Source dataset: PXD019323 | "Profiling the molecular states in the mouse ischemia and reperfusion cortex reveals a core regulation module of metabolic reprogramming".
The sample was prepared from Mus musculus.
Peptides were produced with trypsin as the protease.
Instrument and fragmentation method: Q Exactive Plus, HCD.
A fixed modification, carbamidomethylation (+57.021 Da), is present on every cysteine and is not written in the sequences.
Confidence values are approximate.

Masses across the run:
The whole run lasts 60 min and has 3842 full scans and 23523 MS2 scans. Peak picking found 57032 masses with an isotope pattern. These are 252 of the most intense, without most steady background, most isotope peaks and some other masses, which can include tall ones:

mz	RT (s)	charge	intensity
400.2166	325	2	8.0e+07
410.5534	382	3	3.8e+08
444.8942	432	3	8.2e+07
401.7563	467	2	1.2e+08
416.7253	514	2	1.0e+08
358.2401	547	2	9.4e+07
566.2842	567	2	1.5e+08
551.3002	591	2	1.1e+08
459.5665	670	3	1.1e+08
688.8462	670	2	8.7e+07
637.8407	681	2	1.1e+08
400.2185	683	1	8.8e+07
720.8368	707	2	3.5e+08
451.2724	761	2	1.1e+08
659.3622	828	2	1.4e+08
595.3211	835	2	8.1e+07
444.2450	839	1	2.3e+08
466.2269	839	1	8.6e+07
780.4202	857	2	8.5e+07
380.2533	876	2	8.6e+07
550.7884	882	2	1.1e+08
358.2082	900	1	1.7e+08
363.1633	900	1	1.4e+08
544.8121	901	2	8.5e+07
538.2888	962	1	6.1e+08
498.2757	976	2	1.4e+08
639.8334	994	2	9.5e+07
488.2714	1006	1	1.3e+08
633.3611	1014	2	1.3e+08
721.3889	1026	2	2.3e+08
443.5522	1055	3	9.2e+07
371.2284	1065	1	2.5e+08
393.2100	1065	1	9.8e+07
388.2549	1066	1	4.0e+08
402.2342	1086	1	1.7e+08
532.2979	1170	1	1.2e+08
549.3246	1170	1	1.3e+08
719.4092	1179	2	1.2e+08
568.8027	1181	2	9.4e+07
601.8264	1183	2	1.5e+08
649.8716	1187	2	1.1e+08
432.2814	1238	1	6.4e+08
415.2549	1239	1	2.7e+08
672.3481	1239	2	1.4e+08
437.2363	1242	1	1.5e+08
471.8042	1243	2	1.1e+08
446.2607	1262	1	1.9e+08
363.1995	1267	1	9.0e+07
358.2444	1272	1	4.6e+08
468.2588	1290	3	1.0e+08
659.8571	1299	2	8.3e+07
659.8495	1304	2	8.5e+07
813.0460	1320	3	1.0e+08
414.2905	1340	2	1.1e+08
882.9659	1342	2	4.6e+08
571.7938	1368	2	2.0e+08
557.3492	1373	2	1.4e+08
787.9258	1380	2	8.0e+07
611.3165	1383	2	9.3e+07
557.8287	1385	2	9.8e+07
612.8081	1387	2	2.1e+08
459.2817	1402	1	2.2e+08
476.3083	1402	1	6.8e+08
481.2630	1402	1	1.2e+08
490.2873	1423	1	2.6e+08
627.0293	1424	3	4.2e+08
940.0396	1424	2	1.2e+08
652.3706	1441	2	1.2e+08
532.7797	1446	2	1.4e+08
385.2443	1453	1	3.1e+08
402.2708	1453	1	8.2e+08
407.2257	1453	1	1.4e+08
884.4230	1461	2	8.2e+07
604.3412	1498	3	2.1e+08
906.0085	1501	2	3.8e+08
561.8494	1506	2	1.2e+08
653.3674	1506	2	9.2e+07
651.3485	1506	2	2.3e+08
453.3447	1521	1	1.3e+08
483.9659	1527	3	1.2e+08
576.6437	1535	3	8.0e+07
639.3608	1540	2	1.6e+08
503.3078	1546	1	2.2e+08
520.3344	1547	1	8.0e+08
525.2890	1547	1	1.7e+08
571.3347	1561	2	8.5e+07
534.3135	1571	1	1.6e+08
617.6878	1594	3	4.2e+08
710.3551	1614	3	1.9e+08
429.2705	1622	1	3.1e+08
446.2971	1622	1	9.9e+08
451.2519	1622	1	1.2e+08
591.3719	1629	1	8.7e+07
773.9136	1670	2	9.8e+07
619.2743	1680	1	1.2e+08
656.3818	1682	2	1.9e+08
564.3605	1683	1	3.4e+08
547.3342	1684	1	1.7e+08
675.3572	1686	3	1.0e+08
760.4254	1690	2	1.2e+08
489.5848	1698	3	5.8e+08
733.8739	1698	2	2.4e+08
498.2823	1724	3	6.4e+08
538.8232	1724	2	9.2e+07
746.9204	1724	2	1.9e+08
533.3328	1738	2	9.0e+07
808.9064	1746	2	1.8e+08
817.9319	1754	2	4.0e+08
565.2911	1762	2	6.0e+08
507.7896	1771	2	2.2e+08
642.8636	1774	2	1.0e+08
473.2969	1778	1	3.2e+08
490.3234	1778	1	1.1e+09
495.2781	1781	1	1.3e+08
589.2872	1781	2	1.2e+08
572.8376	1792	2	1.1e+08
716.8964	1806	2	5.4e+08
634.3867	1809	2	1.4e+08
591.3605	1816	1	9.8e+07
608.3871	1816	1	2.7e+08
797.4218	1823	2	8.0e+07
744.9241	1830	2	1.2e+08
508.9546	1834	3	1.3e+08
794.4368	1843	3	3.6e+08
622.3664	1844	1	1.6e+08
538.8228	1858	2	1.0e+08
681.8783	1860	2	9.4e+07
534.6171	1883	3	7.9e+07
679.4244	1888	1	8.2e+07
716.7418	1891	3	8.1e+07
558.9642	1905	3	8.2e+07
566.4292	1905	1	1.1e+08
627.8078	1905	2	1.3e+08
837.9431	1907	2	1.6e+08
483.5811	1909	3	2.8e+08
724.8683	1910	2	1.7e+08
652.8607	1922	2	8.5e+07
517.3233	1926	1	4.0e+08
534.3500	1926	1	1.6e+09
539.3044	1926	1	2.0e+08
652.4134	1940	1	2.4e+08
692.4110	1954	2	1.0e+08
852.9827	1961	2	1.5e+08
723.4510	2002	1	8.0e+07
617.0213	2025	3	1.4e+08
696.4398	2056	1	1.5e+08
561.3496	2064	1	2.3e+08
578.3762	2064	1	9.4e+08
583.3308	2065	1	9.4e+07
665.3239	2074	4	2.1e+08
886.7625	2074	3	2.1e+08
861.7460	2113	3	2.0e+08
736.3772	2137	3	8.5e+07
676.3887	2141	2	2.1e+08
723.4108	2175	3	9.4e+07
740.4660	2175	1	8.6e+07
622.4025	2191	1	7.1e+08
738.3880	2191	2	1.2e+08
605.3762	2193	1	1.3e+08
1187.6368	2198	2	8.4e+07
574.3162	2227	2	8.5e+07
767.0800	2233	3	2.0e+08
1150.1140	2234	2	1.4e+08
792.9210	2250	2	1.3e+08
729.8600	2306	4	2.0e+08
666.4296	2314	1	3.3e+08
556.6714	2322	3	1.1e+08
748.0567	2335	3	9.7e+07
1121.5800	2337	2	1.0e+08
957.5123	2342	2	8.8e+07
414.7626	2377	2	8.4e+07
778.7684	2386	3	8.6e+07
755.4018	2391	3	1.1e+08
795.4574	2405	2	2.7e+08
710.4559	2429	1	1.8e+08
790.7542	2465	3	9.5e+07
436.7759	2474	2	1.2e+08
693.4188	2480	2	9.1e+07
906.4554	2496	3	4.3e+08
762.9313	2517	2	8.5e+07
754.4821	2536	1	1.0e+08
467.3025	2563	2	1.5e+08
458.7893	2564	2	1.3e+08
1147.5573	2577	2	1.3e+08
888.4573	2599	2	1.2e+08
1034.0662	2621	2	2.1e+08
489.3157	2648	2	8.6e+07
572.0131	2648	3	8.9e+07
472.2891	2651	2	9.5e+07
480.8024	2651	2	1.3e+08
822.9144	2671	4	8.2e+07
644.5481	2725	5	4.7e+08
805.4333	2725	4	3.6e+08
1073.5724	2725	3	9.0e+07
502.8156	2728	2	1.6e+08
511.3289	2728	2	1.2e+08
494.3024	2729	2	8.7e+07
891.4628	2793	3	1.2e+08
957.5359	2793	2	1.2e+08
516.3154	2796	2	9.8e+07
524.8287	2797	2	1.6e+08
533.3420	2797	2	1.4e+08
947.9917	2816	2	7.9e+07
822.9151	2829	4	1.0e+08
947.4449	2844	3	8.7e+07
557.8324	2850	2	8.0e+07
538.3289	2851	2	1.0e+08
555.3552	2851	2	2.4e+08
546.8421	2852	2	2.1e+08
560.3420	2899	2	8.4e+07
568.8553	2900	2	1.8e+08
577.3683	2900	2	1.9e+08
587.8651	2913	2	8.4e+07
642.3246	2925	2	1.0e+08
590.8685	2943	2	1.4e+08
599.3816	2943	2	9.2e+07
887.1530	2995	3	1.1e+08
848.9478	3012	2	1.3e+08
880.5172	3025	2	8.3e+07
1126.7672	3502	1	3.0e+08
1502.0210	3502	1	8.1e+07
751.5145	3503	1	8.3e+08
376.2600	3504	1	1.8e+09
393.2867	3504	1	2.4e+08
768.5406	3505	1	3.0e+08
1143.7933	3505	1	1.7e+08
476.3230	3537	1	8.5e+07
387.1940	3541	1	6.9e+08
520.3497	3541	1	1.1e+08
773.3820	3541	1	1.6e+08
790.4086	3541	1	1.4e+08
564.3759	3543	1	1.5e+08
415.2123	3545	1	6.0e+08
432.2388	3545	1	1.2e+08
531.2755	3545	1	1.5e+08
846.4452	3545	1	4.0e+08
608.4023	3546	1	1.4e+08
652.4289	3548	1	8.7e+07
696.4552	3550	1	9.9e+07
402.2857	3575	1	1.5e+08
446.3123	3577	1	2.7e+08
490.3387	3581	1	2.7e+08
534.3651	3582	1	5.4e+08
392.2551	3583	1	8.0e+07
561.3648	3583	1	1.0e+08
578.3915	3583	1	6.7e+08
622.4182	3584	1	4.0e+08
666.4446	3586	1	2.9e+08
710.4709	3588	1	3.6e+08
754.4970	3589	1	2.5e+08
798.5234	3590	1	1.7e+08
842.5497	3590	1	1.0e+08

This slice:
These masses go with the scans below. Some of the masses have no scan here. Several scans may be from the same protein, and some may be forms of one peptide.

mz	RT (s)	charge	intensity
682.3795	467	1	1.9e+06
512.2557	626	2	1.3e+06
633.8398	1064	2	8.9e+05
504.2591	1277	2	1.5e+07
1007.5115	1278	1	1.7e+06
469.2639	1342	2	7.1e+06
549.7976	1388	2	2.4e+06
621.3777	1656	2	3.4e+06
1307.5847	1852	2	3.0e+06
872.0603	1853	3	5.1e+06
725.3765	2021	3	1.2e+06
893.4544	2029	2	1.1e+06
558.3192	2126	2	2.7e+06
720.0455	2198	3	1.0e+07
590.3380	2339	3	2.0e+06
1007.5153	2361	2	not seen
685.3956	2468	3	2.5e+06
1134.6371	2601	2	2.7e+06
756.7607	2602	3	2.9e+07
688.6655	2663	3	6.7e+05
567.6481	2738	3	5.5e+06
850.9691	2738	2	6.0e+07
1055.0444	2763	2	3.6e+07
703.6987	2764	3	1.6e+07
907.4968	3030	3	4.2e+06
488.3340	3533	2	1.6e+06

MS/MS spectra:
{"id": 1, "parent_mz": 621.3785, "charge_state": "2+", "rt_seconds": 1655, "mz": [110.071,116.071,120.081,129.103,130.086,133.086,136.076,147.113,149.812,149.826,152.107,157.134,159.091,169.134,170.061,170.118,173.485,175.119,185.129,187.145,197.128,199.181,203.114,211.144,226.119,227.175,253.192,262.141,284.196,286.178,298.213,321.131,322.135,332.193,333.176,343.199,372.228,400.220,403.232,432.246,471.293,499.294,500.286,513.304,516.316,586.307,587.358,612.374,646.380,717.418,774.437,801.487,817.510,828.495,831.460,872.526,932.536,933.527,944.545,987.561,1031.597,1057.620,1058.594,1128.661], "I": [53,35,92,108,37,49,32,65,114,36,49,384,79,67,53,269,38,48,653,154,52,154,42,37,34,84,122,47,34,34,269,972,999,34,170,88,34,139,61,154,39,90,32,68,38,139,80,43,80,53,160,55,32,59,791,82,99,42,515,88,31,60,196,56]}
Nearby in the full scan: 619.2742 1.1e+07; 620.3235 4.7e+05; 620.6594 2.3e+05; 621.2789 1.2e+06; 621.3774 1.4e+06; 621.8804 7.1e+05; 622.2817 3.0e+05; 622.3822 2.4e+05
Identified fragments:
y1	147.113
y2	262.141
y3	333.176
y4	432.246
y5	646.380
y6	717.418
y7	774.437
y8	831.460
y9	944.545
y10	1057.620
y11	1128.661
b2	185.129
b3	298.213
y1-H2O	129.103
y1-NH3	130.086
a2	157.134
precursor-H2O(2+)	612.374
ILG internal	284.196
GAK[hydroxyisobutyryl] internal	343.199
GGAK[hydroxyisobutyryl] internal	400.220
Hits:
1. LAILGGAK[hydroxyisobutyryl]VADK	high

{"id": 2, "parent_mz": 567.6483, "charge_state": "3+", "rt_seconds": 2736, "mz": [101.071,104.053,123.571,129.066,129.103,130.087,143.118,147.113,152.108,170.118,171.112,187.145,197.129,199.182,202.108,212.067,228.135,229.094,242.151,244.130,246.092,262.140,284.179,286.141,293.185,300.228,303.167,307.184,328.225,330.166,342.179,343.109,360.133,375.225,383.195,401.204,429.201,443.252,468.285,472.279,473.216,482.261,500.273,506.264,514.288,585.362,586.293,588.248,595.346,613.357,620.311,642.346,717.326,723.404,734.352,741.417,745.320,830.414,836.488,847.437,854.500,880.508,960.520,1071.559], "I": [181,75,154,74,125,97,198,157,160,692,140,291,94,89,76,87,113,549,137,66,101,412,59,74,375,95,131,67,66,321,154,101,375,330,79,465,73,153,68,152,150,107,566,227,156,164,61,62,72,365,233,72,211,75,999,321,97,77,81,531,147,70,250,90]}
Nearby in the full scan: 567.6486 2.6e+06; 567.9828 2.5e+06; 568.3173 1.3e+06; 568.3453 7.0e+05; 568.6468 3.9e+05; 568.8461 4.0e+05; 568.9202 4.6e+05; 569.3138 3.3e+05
Identified fragments:
y1	147.113
y2	262.140
y3	375.225
y4	506.264
y5	620.311
y6	734.352
y7	847.437
y8	960.520
b2	171.112
b3	286.141
b4	500.273
b5	613.357
b5(2+)	307.184
b6	741.417
b7	854.500
y1-H2O	129.103
y1-NH3	130.087
y2-H2O	244.130
y6-NH3	717.326
y7-NH3	830.414
y9-NH3	1071.559
b4-H2O	482.261
b5-H2O	595.346
b6-H2O	723.404
b7-H2O	836.488
a2	143.118
a4	472.279
a5	585.362
IN internal	228.135
NN internal	229.094
IQ internal	242.151
NM internal	246.092
K[hydroxyisobutyryl]I-CO internal	300.228
K[hydroxyisobutyryl]I internal	328.225
DK[hydroxyisobutyryl] internal	330.166
INN internal	342.179
NNM internal	360.133
ADK[hydroxyisobutyryl] internal	401.204
DK[hydroxyisobutyryl]I internal	443.252
INNM internal	473.216
ADK[hydroxyisobutyryl]I internal	514.288
Q immonium	101.071
M immonium	104.053
Hits:
1. VADK[hydroxyisobutyryl]IQLINNMLDK	high

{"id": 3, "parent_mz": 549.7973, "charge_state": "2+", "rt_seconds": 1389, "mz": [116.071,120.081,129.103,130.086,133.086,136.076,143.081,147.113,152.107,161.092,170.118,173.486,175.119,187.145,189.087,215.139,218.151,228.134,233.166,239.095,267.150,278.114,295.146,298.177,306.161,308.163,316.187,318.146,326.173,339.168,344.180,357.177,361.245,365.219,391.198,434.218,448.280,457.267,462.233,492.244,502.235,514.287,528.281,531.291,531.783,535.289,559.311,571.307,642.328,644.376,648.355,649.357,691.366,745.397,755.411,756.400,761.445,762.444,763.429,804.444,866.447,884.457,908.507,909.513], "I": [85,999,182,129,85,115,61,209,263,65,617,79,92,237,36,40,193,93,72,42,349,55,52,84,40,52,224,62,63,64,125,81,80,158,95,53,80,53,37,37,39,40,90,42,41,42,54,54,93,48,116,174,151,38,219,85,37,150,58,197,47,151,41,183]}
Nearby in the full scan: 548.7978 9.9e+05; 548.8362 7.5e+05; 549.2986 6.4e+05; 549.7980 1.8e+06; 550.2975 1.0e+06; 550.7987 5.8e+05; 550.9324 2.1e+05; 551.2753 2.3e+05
Identified fragments:
y1	147.113
y2	218.151
y3	365.219
y4	528.281
y5	642.328
y6	755.411
y7	884.457
b2	344.180
b3	457.267
b4	571.307
y1-H2O	129.103
y1-NH3	130.086
y7-H2O	866.447
y7-NH3(2+)	434.218
b2-H2O	326.173
a1	187.145
a2	316.187
LN internal	228.134
NY internal	278.114
ELN-H2O internal	339.168
ELN internal	357.177
LNY internal	391.198
F immonium	120.081
Y immonium	136.076
Hits:
1. K[hydroxyisobutyryl]ELNYFAK	high

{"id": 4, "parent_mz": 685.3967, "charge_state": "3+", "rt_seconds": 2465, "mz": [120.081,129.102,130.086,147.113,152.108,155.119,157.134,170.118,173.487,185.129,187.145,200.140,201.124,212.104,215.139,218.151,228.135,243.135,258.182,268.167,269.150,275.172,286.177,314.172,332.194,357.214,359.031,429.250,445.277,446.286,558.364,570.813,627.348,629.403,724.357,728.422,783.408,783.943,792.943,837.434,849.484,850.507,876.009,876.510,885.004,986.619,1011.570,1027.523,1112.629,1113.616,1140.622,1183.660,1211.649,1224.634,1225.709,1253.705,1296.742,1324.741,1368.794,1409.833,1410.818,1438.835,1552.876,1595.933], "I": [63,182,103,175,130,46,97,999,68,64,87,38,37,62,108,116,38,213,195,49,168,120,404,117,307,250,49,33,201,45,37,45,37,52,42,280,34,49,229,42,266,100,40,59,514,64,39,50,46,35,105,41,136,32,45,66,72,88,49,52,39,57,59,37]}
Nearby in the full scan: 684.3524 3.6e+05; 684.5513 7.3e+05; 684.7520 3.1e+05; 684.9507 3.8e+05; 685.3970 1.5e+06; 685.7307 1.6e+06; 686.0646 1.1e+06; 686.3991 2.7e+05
Identified fragments:
y1	147.113
y2	218.151
y3	275.172
y4	332.194
y5	445.277
y6	558.364
y7	629.403
y13	1368.794
y14(2+)	728.422
y15(2+)	792.943
y16(2+)	849.484
y17(2+)	885.004
b2	286.177
b3	357.214
y1-H2O	129.102
y1-NH3	130.086
y2-H2O	200.140
y2-NH3	201.124
y15-H2O(2+)	783.943
b2-H2O	268.167
b2-NH3	269.150
a2	258.182
AL-CO internal	157.134
AL internal	185.129
LE-CO internal	215.139
LGG internal	228.135
LE internal	243.135
ALE internal	314.172
PFLA internal	429.250
F immonium	120.081
Hits:
1. AK[hydroxyisobutyryl]ALESPERPFLAILGGAK	high

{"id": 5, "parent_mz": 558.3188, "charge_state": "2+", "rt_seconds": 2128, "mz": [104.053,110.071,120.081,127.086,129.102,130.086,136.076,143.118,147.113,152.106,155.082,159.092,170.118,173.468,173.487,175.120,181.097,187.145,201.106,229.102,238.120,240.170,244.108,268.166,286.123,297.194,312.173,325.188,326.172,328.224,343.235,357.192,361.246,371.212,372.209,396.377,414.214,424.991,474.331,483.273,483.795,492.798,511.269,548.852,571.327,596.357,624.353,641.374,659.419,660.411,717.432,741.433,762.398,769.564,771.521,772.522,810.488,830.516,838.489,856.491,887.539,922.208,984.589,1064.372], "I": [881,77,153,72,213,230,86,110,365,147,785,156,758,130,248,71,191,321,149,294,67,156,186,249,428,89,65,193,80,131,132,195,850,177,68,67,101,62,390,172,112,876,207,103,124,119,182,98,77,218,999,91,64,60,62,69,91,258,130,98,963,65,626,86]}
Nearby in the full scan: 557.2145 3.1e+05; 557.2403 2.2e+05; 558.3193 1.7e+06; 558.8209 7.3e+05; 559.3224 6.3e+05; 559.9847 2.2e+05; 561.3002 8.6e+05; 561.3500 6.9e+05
Identified fragments:
y1	147.113
y2	361.246
y3	474.331
y4	660.411
y5	717.432
y6	830.516
y7	887.539
y8	984.589
y8(2+)	492.798
b2	229.102
b3	286.123
y1-H2O	129.102
y1-NH3	130.086
y2-H2O	343.235
a2	201.106
PG-CO internal	127.086
PG internal	155.082
GW internal	244.108
PGI internal	268.166
PGIG internal	325.188
LK[hydroxyisobutyryl] internal	328.224
IGW internal	357.192
GIGW internal	414.214
PGIGW internal	511.269
GWLK[hydroxyisobutyryl] internal	571.327
PGIGWL internal	624.353
M immonium	104.053
W immonium	159.092
Hits:
1. MPGIGWLK[hydroxyisobutyryl]K	high

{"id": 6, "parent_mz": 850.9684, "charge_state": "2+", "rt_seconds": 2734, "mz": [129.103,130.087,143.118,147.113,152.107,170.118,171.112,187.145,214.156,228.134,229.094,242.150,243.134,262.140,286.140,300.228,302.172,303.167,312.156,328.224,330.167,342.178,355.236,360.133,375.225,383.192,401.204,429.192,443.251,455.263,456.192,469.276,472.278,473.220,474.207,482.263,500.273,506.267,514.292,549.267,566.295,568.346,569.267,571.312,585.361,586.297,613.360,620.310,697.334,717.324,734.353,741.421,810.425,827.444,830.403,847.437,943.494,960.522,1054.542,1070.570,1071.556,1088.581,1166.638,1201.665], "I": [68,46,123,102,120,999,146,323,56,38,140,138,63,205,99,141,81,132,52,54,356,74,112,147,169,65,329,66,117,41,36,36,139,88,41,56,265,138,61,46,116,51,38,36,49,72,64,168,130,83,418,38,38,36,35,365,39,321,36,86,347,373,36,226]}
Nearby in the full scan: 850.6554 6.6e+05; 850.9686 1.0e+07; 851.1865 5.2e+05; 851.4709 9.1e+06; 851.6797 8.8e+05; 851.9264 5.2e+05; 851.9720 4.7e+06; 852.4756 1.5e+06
Same neutral mass as scan 2, in a different charge state and at about the same time. Recurring here: scan 2's y1, y2, y3, y4, y5, y6, y7 and y8.
Identified fragments:
y1	147.113
y2	262.140
y3	375.225
y4	506.267
y5	620.310
y6	734.353
y7	847.437
y8	960.522
y9	1088.581
y10	1201.665
b2	171.112
b3	286.140
b4	500.273
b5	613.360
b6	741.421
y1-H2O	129.103
y1-NH3	130.087
y6-NH3	717.324
y7-NH3	830.403
y8-NH3	943.494
y9-H2O	1070.570
y9-NH3	1071.556
b4-H2O	482.263
a2	143.118
a4	472.278
a5	585.361
IQ-CO internal	214.156
IN internal	228.134
NN internal	229.094
IQ internal	242.150
K[hydroxyisobutyryl]I-CO internal	300.228
DK[hydroxyisobutyryl]-CO internal	302.172
K[hydroxyisobutyryl]I internal	328.224
DK[hydroxyisobutyryl] internal	330.167
INN internal	342.178
IQL internal	355.236
NNM internal	360.133
ADK[hydroxyisobutyryl] internal	401.204
DK[hydroxyisobutyryl]I internal	443.251
LINN internal	455.263
QLIN internal	469.276
INNM internal	473.220
NMLD internal	474.207
ADK[hydroxyisobutyryl]I internal	514.292
DK[hydroxyisobutyryl]IQ internal	571.312
Hits:
1. VADK[hydroxyisobutyryl]IQLINNMLDK	high

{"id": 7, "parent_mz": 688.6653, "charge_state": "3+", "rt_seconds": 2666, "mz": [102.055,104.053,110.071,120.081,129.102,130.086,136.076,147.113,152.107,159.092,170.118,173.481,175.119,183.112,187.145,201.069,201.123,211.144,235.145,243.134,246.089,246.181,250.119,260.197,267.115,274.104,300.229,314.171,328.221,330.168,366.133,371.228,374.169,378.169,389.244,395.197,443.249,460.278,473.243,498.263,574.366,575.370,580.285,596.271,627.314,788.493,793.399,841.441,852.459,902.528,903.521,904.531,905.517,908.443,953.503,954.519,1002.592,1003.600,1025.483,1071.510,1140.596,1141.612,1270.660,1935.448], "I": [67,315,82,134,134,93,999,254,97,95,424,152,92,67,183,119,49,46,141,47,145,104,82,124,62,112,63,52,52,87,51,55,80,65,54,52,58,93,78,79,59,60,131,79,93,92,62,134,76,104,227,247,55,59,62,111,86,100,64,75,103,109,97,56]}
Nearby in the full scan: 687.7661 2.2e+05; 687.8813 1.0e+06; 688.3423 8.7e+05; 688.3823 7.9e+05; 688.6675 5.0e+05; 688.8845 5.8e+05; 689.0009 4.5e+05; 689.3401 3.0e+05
Identified fragments:
y1	147.113
y2	246.181
y4	498.263
y5	627.314
y6	841.441
y7	954.519
y8	1140.596
b2	246.089
y1-H2O	129.102
y1-NH3	130.086
SDA internal	274.104
AIE internal	314.171
E immonium	102.055
M immonium	104.053
H immonium	110.071
Y immonium	136.076
W immonium	159.092
Hits:
1. MNYSDAIEWLK[hydroxyisobutyryl]EHDVK	high

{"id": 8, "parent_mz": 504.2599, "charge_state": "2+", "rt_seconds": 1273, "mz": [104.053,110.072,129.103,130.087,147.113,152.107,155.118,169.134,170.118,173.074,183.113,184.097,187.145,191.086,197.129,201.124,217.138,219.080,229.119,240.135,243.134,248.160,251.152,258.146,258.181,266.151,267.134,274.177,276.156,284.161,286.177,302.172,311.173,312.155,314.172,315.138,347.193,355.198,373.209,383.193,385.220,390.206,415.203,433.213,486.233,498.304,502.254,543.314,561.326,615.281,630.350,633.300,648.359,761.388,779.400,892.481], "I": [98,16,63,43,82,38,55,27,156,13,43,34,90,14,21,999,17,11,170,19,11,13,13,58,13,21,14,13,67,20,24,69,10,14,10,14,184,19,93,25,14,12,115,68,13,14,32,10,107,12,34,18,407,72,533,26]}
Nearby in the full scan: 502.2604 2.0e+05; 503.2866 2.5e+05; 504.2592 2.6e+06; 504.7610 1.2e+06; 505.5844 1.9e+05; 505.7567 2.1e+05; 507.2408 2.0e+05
Identified fragments:
y1	147.113
y2	276.156
y3	347.193
y4	561.326
y5	648.359
y6	779.400
y6(2+)	390.206
y7	892.481
b2	229.119
y1-H2O	129.103
y1-NH3	130.087
y2-H2O	258.146
y4-H2O	543.314
y5-H2O	630.350
y6-H2O	761.388
a2	201.124
MS-CO internal	191.086
MS internal	219.080
K[hydroxyisobutyryl]A-CO internal	258.181
SK[hydroxyisobutyryl]-CO internal	274.177
SK[hydroxyisobutyryl]-H2O internal	284.161
K[hydroxyisobutyryl]A internal	286.177
SK[hydroxyisobutyryl] internal	302.172
SK[hydroxyisobutyryl]A-H2O internal	355.198
SK[hydroxyisobutyryl]A internal	373.209
MSK[hydroxyisobutyryl]-H2O internal	415.203
MSK[hydroxyisobutyryl] internal	433.213
SK[hydroxyisobutyryl]AE internal	502.254
M immonium	104.053
Hits:
1. DLMSK[hydroxyisobutyryl]AEK	high

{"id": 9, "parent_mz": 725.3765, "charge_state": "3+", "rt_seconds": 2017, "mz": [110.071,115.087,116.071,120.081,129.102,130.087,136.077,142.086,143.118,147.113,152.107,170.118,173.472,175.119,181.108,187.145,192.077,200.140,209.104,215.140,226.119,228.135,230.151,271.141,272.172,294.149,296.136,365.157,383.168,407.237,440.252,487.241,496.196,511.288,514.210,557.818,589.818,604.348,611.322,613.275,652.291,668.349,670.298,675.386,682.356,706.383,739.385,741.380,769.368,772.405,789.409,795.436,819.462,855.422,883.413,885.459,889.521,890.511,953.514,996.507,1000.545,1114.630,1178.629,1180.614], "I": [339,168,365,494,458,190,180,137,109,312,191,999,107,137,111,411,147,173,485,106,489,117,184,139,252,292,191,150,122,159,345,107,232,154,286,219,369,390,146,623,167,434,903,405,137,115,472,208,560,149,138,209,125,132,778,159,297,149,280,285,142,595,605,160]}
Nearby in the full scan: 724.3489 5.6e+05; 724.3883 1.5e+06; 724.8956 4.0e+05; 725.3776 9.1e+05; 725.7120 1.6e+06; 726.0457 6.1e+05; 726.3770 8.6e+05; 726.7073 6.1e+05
Identified fragments:
y1	147.113
y2	294.149
y3	407.237
y5	611.322
y6	668.349
y7	739.385
y8	953.514
y10	1178.629
y10(2+)	589.818
b2	209.104
b3	296.136
b4	383.168
b5	514.210
b6	613.275
b7	670.298
b8	769.368
b9	883.413
b10	996.507
y1-H2O	129.102
y1-NH3	130.087
y2-CH4SO	230.151
y6-CH4SO	604.348
y7-CH4SO	675.386
y8-CH4SO	889.521
y10-CH4SO	1114.630
y10-CH4SO(2+)	557.818
b4-H2O	365.157
b5-H2O	496.196
b7-H2O	652.291
a2	181.108
a9	855.422
NL-CO internal	200.140
PQ internal	226.119
NL internal	228.135
GVN internal	271.141
PQK[hydroxyisobutyryl] internal	440.252
PQK[hydroxyisobutyryl]A internal	511.288
H immonium	110.071
F immonium	120.081
Hits:
1. AHSSMVGVNLPQK[hydroxyisobutyryl]AGGFLM[Oxidation]K	high

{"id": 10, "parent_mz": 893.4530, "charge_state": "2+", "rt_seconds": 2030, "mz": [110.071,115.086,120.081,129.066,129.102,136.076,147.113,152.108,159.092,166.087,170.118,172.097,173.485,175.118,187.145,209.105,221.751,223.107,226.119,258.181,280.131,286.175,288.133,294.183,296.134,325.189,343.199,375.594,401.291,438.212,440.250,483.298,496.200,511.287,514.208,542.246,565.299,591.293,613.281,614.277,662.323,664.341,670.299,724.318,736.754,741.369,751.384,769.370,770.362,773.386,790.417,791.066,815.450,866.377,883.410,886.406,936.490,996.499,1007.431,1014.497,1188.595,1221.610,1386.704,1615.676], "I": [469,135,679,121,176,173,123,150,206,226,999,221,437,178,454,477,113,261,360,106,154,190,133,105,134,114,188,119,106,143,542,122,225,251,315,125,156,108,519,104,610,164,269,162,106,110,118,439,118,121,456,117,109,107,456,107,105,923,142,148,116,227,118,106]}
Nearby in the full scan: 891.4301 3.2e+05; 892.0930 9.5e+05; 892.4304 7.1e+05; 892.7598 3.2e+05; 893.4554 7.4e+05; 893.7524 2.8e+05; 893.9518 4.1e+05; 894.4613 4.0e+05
Against scan 9, the neutral mass is about 388.22 Da lighter. The peaks in common include that scan's b2, b3, b5, b6, b7, b8, b9 and b10. Moved by the same mass: scan 9's y5 to 223.107 (y2 here), y6 to 280.131 (y3 here), y8 to 565.299 (y5 here), y10 to 790.417 (y7 here).
Identified fragments:
y1	166.087
y2	223.107
y3	280.131
y5	565.299
y7	790.417
b2	209.105
b3	296.134
b5	514.208
b6	613.281
b7	670.299
b8	769.370
b9	883.410
b10	996.499
b12	1221.610
y7-NH3	773.386
y13-NH3	1386.704
b5-H2O	496.200
b9-NH3	866.377
a8	741.369
AG internal	129.066
PQ internal	226.119
K[hydroxyisobutyryl]A-CO internal	258.181
K[hydroxyisobutyryl]A internal	286.175
NLP internal	325.189
QK[hydroxyisobutyryl] internal	343.199
PQK[hydroxyisobutyryl] internal	440.250
PQK[hydroxyisobutyryl]A internal	511.287
H immonium	110.071
F immonium	120.081
Hits:
1. AHSSMVGVNLPQK[hydroxyisobutyryl]AGGF	high

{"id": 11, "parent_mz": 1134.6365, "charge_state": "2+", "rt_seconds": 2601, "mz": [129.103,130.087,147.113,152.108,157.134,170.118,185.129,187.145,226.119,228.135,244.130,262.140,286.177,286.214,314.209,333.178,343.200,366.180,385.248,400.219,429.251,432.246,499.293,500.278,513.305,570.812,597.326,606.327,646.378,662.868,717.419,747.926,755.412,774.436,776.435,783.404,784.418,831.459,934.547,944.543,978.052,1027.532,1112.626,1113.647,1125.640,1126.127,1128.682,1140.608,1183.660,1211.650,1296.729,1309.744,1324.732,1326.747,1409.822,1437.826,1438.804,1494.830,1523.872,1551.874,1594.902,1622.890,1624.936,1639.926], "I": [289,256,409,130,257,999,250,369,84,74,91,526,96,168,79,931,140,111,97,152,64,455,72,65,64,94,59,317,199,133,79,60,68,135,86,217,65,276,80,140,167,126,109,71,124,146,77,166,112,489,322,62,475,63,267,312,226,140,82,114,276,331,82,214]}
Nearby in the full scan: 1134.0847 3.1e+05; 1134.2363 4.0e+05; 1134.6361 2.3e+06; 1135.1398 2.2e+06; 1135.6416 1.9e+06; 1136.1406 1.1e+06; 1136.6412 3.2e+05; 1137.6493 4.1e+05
Relative to scan 1, this peptide measures about 1026.52 Da heavier. Recurring here: that scan's y3, y4, y5, y6, y7, y8, y9 and y11. Shifted by that mass: scan 1's b2 to 1211.650 (b11 here), b3 to 1324.732 (b12 here).
Identified fragments:
y1	147.113
y2	262.140
y3	333.178
y4	432.246
y5	646.378
y6	717.419
y7	774.436
y8	831.459
y9	944.543
y11	1128.682
y17(2+)	934.547
y18(2+)	978.052
b2	185.129
b7	783.404
b9	1027.532
b10	1140.608
b10(2+)	570.812
b11	1211.650
b11(2+)	606.327
b12	1324.732
b12(2+)	662.868
b13	1437.826
b14	1494.830
b14(2+)	747.926
b15	1551.874
b15(2+)	776.435
b16	1622.890
y1-H2O	129.103
y1-NH3	130.087
y2-H2O	244.130
y15-NH3	1624.936
b11-H2O(2+)	597.326
a2	157.134
a3	286.177
a7	755.412
a12	1296.729
a13	1409.822
a15	1523.872
a16	1594.902
precursor-H2O(2+)	1125.640
precursor-NH3(2+)	1126.127
LGG internal	228.135
K[hydroxyisobutyryl]V-CO internal	286.214
K[hydroxyisobutyryl]V internal	314.209
GAK[hydroxyisobutyryl] internal	343.200
AK[hydroxyisobutyryl]V internal	385.248
GGAK[hydroxyisobutyryl] internal	400.219
PFLA internal	429.251
Hits:
1. ALESPERPFLAILGGAK[hydroxyisobutyryl]VADK	high

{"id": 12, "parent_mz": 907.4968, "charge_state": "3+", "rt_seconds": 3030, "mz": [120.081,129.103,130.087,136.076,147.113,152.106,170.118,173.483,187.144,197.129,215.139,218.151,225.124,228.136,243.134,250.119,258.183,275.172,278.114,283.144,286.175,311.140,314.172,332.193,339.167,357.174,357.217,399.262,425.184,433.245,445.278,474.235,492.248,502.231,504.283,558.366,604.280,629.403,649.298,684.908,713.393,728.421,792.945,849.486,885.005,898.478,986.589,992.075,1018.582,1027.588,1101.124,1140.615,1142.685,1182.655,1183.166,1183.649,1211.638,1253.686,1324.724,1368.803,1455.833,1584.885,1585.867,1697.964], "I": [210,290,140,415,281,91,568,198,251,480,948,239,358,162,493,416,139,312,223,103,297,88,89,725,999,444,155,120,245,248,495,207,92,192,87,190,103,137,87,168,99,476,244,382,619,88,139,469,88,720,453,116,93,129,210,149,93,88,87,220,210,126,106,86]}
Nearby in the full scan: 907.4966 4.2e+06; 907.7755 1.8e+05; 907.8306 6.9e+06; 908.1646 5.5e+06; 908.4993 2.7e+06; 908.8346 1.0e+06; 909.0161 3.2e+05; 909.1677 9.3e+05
Relative to scan 4, this peptide measures about 666.30 Da heavier. The peaks in common include scan 4's y5, y6, y7, y13, y14(2+), y15(2+), y16(2+) and y17(2+).
Identified fragments:
y1	147.113
y2	218.151
y3	275.172
y4	332.193
y5	445.278
y6	558.366
y7	629.403
y13	1368.803
y13(2+)	684.908
y14	1455.833
y14(2+)	728.421
y15	1584.885
y15(2+)	792.945
y16	1697.964
y16(2+)	849.486
y17(2+)	885.005
y18(2+)	992.075
y19(2+)	1027.588
y20(2+)	1101.124
y21(2+)	1182.655
b2	243.134
b3	357.174
y1-H2O	129.103
y1-NH3	130.087
y19-H2O(2+)	1018.582
b2-H2O	225.124
b3-H2O	339.167
b4-H2O	502.231
b5-H2O	649.298
a2	215.139
LN internal	228.136
NY-CO internal	250.119
AK[hydroxyisobutyryl]-CO internal	258.183
NY internal	278.114
YF-CO internal	283.144
AK[hydroxyisobutyryl] internal	286.175
YF internal	311.140
ALE internal	314.172
AK[hydroxyisobutyryl]A internal	357.217
K[hydroxyisobutyryl]AL internal	399.262
NYF internal	425.184
FAK[hydroxyisobutyryl] internal	433.245
FAK[hydroxyisobutyryl]A internal	504.283
F immonium	120.081
Y immonium	136.076
y21(2+) 13C	1183.166
Hits:
1. ELNYFAK[hydroxyisobutyryl]ALESPERPFLAILGGAK	high

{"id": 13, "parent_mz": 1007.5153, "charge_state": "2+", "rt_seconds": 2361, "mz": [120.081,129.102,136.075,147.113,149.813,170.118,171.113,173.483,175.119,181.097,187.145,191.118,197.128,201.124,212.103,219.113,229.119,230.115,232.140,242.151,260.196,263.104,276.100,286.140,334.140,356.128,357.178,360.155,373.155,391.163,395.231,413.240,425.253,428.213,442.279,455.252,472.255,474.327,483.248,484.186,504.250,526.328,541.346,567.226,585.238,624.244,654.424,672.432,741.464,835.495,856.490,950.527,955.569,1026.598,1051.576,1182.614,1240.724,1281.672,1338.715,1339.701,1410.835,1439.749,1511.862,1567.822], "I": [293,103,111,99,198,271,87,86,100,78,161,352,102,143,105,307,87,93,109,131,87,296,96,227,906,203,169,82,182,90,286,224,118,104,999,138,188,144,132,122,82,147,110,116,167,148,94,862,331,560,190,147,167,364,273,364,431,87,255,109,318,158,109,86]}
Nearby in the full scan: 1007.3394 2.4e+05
Identified fragments:
y1	147.113
y2	260.196
y3	474.327
y5	672.432
y6	835.495
y7	950.527
y8	1051.576
y9	1182.614
y10	1281.672
y11	1338.715
y12	1439.749
y14	1567.822
b2	219.113
b3	334.140
b5	504.250
y1-H2O	129.102
y5-H2O	654.424
a2	191.118
GAT-H2O internal	212.103
GAT internal	230.115
LGA internal	242.151
DLG internal	286.140
DLGA internal	357.178
PTK[hydroxyisobutyryl]-H2O internal	395.231
PTK[hydroxyisobutyryl] internal	413.240
PTK[hydroxyisobutyryl]L internal	526.328
F immonium	120.081
Y immonium	136.075
Hits:
1. AFDLGATGVMTDYPTK[hydroxyisobutyryl]LK	high

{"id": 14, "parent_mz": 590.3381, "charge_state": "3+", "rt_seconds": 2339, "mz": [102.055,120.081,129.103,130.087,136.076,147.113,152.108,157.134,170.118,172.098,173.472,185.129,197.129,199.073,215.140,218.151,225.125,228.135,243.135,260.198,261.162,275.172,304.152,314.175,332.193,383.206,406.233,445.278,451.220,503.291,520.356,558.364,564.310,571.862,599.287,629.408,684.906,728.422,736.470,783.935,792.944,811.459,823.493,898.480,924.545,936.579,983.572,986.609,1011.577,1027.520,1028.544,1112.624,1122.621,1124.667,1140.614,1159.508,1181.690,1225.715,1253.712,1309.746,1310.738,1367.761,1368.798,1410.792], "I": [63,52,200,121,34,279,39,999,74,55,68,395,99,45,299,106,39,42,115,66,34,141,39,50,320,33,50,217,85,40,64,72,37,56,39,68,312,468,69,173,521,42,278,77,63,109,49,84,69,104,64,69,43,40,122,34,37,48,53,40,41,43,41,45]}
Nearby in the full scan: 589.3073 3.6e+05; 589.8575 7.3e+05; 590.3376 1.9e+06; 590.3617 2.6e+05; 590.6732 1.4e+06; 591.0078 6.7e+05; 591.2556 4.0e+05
Relative to scan 4, this peptide measures about 285.18 Da lighter. The peaks in common include that scan's y3, y4, y5, y6, y7, y13, y14(2+) and y15(2+).
Identified fragments:
y1	147.113
y2	218.151
y3	275.172
y4	332.193
y5	445.278
y6	558.364
y7	629.408
y10	986.609
y11(2+)	571.862
y13	1368.798
y13(2+)	684.906
y14(2+)	728.422
y15(2+)	792.944
b2	185.129
b3	314.175
b9	1027.520
b10	1140.614
y1-H2O	129.103
y1-NH3	130.087
y15-H2O(2+)	783.935
a2	157.134
LE-CO internal	215.140
LE-H2O internal	225.125
LGG internal	228.135
LE internal	243.135
FL internal	261.162
PER internal	383.206
E immonium	102.055
F immonium	120.081
Hits:
1. ALESPERPFLAILGGAK	very high

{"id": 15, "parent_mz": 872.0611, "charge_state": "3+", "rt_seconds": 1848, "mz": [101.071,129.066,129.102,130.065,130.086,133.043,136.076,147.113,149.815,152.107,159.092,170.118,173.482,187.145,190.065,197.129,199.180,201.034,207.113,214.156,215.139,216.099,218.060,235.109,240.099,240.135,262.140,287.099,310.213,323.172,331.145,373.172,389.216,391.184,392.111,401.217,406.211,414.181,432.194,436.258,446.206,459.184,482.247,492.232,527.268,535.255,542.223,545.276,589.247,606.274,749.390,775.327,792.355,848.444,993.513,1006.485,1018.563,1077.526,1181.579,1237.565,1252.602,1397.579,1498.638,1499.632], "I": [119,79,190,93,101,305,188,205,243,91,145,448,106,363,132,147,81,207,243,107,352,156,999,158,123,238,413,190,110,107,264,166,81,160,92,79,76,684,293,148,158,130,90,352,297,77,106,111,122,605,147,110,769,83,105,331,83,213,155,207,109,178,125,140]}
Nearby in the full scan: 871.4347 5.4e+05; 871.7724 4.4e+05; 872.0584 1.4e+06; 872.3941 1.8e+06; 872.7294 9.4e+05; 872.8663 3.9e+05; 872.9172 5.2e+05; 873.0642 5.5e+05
Identified fragments:
y1	147.113
y2	262.140
y3	391.184
y4	492.232
y5	606.274
y6	792.355
y7	1006.485
y8	1077.526
y9	1237.565
y10	1397.579
y11	1498.638
b2	218.060
b3	331.145
b4	432.194
b5	545.276
y1-H2O	129.102
y1-NH3	130.086
y3-H2O	373.172
y5-NH3	589.247
y6-NH3	775.327
b4-H2O	414.181
b5-H2O	527.268
a2	190.065
IT-CO internal	187.145
IT-H2O internal	197.129
IT internal	215.139
NT internal	216.099
GGGD internal	287.099
K[hydroxyisobutyryl]W internal	401.217
CAK[hydroxyisobutyryl] internal	446.206
C(cam) immonium	133.043
W immonium	159.092
y11 13C	1499.632
Hits:
1. GCITIIGGGDTATCCAK[hydroxyisobutyryl]WNTEDK	high

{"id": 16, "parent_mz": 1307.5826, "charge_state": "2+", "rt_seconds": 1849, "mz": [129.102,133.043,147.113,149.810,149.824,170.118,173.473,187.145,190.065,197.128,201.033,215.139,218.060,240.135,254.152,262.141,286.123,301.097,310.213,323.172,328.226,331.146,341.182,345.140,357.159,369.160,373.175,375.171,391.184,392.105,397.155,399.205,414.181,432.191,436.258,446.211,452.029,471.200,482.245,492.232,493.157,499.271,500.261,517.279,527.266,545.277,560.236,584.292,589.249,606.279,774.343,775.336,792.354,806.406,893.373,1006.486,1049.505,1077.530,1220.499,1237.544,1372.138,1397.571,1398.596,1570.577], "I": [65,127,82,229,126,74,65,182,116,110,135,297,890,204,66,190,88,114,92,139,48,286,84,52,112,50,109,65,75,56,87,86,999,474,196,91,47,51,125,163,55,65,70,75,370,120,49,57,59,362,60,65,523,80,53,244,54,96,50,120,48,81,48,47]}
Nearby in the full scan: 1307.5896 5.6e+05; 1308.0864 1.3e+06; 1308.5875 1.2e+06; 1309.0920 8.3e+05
The same neutral mass as scan 15, at another charge and at about the same time. Recurring here: that scan's y3, y4, y5, y6, y7, y8, y9 and y10.
Identified fragments:
y1	147.113
y2	262.141
y3	391.184
y4	492.232
y5	606.279
y6	792.354
y7	1006.486
y8	1077.530
y9	1237.544
y10	1397.571
y14(2+)	893.373
b2	218.060
b3	331.146
b4	432.191
b5	545.277
y1-H2O	129.102
y3-H2O	373.175
y5-NH3	589.249
y6-H2O	774.343
y6-NH3	775.336
b4-H2O	414.181
b5-H2O	527.266
a2	190.065
a5	517.279
IT-CO internal	187.145
IT-H2O internal	197.128
IT internal	215.139
ITI-H2O internal	310.213
ITI internal	328.226
NTE internal	345.140
CIT-H2O internal	357.159
CIT internal	375.171
CCA internal	392.105
CAK[hydroxyisobutyryl] internal	446.211
ATCC internal	493.157
C(cam) immonium	133.043
Hits:
1. GCITIIGGGDTATCCAK[hydroxyisobutyryl]WNTEDK	high

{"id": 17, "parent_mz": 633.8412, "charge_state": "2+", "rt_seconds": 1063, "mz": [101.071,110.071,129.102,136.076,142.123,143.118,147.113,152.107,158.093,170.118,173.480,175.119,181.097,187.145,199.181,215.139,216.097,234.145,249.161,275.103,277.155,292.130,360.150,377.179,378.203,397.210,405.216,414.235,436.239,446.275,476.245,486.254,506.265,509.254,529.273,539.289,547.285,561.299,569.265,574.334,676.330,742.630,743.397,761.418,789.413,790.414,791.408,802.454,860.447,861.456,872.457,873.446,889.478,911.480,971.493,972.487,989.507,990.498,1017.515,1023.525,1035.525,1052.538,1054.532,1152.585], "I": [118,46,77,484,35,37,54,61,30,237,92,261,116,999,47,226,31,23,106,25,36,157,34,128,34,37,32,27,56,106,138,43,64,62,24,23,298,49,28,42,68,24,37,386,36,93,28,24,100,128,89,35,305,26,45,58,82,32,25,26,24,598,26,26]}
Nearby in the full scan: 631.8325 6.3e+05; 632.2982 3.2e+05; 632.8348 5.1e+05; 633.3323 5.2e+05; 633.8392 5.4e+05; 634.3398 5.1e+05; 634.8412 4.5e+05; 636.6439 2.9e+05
Identified fragments:
y1	175.119
y3	377.179
y4	476.245
y5	547.285
y6	761.418
y7	889.478
y8	1052.538
b2	215.139
b3	378.203
b4	506.265
y1-NH3	158.093
y3-NH3	360.150
y5-H2O	529.273
y7-NH3	872.457
y7-H2O(2+)	436.239
a2	187.145
IY-CO internal	249.161
IY internal	277.155
YQ internal	292.130
IYQ internal	405.216
QK[hydroxyisobutyryl]A internal	414.235
Q immonium	101.071
Y immonium	136.076
Hits:
1. TIYQK[hydroxyisobutyryl]AVSDR	high

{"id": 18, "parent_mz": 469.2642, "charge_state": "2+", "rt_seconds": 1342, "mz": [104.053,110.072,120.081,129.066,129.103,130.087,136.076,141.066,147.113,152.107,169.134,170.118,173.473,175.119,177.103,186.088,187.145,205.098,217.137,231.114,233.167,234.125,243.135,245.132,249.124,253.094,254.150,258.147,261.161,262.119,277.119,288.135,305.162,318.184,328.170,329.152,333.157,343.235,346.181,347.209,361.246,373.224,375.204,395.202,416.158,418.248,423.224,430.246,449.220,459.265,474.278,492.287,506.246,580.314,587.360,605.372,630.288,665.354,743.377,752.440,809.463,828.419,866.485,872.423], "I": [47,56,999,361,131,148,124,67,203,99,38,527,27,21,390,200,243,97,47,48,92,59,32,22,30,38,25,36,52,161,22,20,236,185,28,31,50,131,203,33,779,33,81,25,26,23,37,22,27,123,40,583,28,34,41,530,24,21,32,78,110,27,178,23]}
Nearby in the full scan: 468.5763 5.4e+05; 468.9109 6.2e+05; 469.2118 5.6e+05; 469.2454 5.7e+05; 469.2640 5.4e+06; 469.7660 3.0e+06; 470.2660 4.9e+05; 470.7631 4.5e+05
Identified fragments:
y1	147.113
y2	361.246
y3	492.287
y4	605.372
y5	752.440
y6	809.463
y7	866.485
b2	129.066
b3	186.088
b4	333.157
y1-H2O	129.103
y1-NH3	130.087
y2-H2O	343.235
y3-H2O	474.278
y4-H2O	587.360
a4	305.162
GF-CO internal	177.103
GF internal	205.098
LM-CO internal	217.137
FL-CO internal	233.167
LM internal	245.132
FL internal	261.161
GGF internal	262.119
GFL internal	318.184
MK[hydroxyisobutyryl] internal	346.181
GGFL internal	375.204
GFLM internal	449.220
LMK[hydroxyisobutyryl] internal	459.265
M immonium	104.053
F immonium	120.081
Hits:
1. AGGFLMK[hydroxyisobutyryl]K	high

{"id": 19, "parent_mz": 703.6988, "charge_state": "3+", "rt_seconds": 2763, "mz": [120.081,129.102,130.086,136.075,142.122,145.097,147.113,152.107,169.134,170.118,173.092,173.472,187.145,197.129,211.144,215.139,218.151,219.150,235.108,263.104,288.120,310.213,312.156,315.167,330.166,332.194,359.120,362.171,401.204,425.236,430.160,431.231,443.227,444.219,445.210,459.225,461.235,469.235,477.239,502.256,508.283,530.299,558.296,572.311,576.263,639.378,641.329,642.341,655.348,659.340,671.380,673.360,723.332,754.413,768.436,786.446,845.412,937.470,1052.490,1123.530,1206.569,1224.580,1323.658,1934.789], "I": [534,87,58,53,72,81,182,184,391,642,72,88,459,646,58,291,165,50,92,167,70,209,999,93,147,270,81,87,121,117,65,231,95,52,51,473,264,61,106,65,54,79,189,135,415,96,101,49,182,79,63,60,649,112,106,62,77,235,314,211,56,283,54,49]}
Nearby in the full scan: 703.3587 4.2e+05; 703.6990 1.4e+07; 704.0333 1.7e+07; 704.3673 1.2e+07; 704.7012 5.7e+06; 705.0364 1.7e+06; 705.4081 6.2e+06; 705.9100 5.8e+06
Identified fragments:
y1	147.113
y2	218.151
y3	332.194
y4	461.235
y5	576.263
y6	723.332
y6(2+)	362.171
y7	937.470
y7(2+)	469.235
y8	1052.490
y9	1123.530
y10	1224.580
y11	1323.658
b2	215.139
b6	639.378
b7	786.446
y1-H2O	129.102
y1-NH3	130.086
y3-NH3	315.167
y4-H2O	443.227
y10-H2O	1206.569
b2-H2O	197.129
b3-H2O	310.213
b7-H2O	768.436
a2	187.145
TA-CO internal	145.097
TA internal	173.092
LP internal	211.144
DF-CO internal	235.108
DF internal	263.104
TAD internal	288.120
PVD internal	312.156
DK[hydroxyisobutyryl] internal	330.166
DEN internal	359.120
ADK[hydroxyisobutyryl] internal	401.204
DENA internal	430.160
PVDF internal	459.225
DK[hydroxyisobutyryl]F internal	477.239
PVDFV internal	558.296
PVDFVT internal	659.340
F immonium	120.081
Hits:
1. ITLPVDFVTADK[hydroxyisobutyryl]FDENAK	high

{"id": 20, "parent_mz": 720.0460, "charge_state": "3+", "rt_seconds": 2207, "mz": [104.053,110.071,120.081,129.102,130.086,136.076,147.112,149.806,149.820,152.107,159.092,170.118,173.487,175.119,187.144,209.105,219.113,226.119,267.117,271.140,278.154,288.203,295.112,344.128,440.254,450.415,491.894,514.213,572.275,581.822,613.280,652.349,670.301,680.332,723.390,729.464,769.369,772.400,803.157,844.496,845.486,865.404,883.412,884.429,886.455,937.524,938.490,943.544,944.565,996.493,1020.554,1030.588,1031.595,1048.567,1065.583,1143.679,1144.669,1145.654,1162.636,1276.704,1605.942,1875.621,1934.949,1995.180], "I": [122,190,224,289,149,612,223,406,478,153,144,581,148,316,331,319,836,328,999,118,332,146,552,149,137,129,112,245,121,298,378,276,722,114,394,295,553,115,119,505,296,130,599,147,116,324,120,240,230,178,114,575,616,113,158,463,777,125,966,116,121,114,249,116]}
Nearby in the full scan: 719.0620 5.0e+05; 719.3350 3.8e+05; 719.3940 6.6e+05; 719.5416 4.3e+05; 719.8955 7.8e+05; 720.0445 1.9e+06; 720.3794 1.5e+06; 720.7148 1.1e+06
Against scan 9, the neutral mass is about 15.99 Da lighter. Recurring here: that scan's b2, b5, b6, b7, b8, b9, b10 and y1. Shifted by that mass: that scan's y2 to 278.154, y6 to 652.349, y7 to 723.390, y8 to 937.524, y10 to 1162.636.
Identified fragments:
y1	147.112
y2	278.154
y6	652.349
y7	723.390
y8	937.524
y9	1065.583
y10	1162.636
y10(2+)	581.822
b2	209.105
b5	514.213
b6	613.280
b7	670.301
b8	769.369
b9	883.412
b10	996.493
y1-H2O	129.102
y1-NH3	130.086
b9-H2O	865.404
GVN internal	271.140
PQK[hydroxyisobutyryl] internal	440.254
M immonium	104.053
H immonium	110.071
F immonium	120.081
Hits:
1. AHSSMVGVNLPQK[hydroxyisobutyryl]AGGFLMK	high

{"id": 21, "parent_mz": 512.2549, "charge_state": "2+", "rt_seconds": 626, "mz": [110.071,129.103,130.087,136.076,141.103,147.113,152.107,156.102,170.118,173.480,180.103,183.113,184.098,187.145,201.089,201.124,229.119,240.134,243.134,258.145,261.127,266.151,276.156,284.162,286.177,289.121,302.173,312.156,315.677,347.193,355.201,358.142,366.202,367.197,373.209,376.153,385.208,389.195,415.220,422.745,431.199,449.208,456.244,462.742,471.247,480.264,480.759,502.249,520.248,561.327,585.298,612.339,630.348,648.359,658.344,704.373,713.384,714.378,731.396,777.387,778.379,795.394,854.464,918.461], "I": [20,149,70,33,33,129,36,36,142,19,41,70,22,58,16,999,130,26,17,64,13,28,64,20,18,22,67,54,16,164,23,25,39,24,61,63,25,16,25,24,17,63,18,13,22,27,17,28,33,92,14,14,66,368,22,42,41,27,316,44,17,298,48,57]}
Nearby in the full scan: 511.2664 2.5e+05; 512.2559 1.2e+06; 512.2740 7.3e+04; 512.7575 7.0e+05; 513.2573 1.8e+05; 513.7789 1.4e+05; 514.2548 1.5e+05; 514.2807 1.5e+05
Against scan 8, the neutral mass is about 15.99 Da heavier. Shared peaks include scan 8's b2, y1, y2, y3, y4 and y5. Moved by the same mass: that scan's y6 to 795.394.
Identified fragments:
y1	147.113
y2	276.156
y3	347.193
y4	561.327
y5	648.359
y6	795.394
b2	229.119
b3	376.153
y1-H2O	129.103
y1-NH3	130.087
y2-H2O	258.145
y5-H2O	630.348
y5-H2O(2+)	315.677
y6-CH4SO	731.396
y6-H2O	777.387
y6-H2O(2+)	389.195
b3-CH4SO	312.156
b3-H2O	358.142
a2	201.124
AE internal	201.089
LM[Oxidation] internal	261.127
SK[hydroxyisobutyryl]-H2O internal	284.162
K[hydroxyisobutyryl]A internal	286.177
SK[hydroxyisobutyryl] internal	302.173
SK[hydroxyisobutyryl]A-H2O internal	355.201
SK[hydroxyisobutyryl]A internal	373.209
K[hydroxyisobutyryl]AE internal	415.220
M[Oxidation]SK[hydroxyisobutyryl]-H2O internal	431.199
M[Oxidation]SK[hydroxyisobutyryl] internal	449.208
SK[hydroxyisobutyryl]AE internal	502.249
M[Oxidation]SK[hydroxyisobutyryl]A internal	520.248
Hits:
1. DLM[Oxidation]SK[hydroxyisobutyryl]AEK	high

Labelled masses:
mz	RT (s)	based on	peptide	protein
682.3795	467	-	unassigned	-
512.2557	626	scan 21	DLM[Oxidation]SK[hydroxyisobutyryl]AEK	Pgk1
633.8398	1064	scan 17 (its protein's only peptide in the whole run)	TIYQK[hydroxyisobutyryl]AVSDR	Ctif (rests on one peptide)
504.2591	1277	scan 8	DLMSK[hydroxyisobutyryl]AEK	Pgk1
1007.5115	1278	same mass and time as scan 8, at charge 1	DLMSK[hydroxyisobutyryl]AEK	Pgk1
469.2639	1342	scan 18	AGGFLMK[hydroxyisobutyryl]K	Pgk1
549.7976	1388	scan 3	K[hydroxyisobutyryl]ELNYFAK	Pgk1
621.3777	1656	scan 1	LAILGGAK[hydroxyisobutyryl]VADK	Pgk1
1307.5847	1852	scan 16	GCITIIGGGDTATCCAK[hydroxyisobutyryl]WNTEDK	Pgk1
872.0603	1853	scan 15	GCITIIGGGDTATCCAK[hydroxyisobutyryl]WNTEDK	Pgk1
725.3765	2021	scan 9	AHSSMVGVNLPQK[hydroxyisobutyryl]AGGFLM[Oxidation]K	Pgk1
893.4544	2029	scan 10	AHSSMVGVNLPQK[hydroxyisobutyryl]AGGF	Pgk1
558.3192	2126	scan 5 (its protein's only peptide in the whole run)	MPGIGWLK[hydroxyisobutyryl]K	Atcay (rests on one peptide)
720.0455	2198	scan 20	AHSSMVGVNLPQK[hydroxyisobutyryl]AGGFLMK	Pgk1
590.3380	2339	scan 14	ALESPERPFLAILGGAK	Pgk1
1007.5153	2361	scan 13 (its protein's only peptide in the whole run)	AFDLGATGVMTDYPTK[hydroxyisobutyryl]LK	Gdpd1 (rests on one peptide)
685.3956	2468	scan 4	AK[hydroxyisobutyryl]ALESPERPFLAILGGAK	Pgk1
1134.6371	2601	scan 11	ALESPERPFLAILGGAK[hydroxyisobutyryl]VADK	Pgk1
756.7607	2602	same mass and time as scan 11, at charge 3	ALESPERPFLAILGGAK[hydroxyisobutyryl]VADK	Pgk1
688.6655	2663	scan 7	MNYSDAIEWLK[hydroxyisobutyryl]EHDVK	Nars1
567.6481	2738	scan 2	VADK[hydroxyisobutyryl]IQLINNMLDK	Pgk1
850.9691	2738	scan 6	VADK[hydroxyisobutyryl]IQLINNMLDK	Pgk1
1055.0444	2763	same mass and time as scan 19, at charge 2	ITLPVDFVTADK[hydroxyisobutyryl]FDENAK	Pgk1
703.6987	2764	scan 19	ITLPVDFVTADK[hydroxyisobutyryl]FDENAK	Pgk1
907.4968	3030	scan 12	ELNYFAK[hydroxyisobutyryl]ALESPERPFLAILGGAK	Pgk1
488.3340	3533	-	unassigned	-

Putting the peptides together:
- Scans 1, 2, 3, 4, 6, 8, 9, 10, 11, 12, 14, 15, 16, 18, 19, 20 and 21: 13 peptides of Phosphoglycerate kinase 1 (Pgk1, P09411). These scans cover residues 172-230, 268-275, 280-297 and 366-388 of its 417 residues.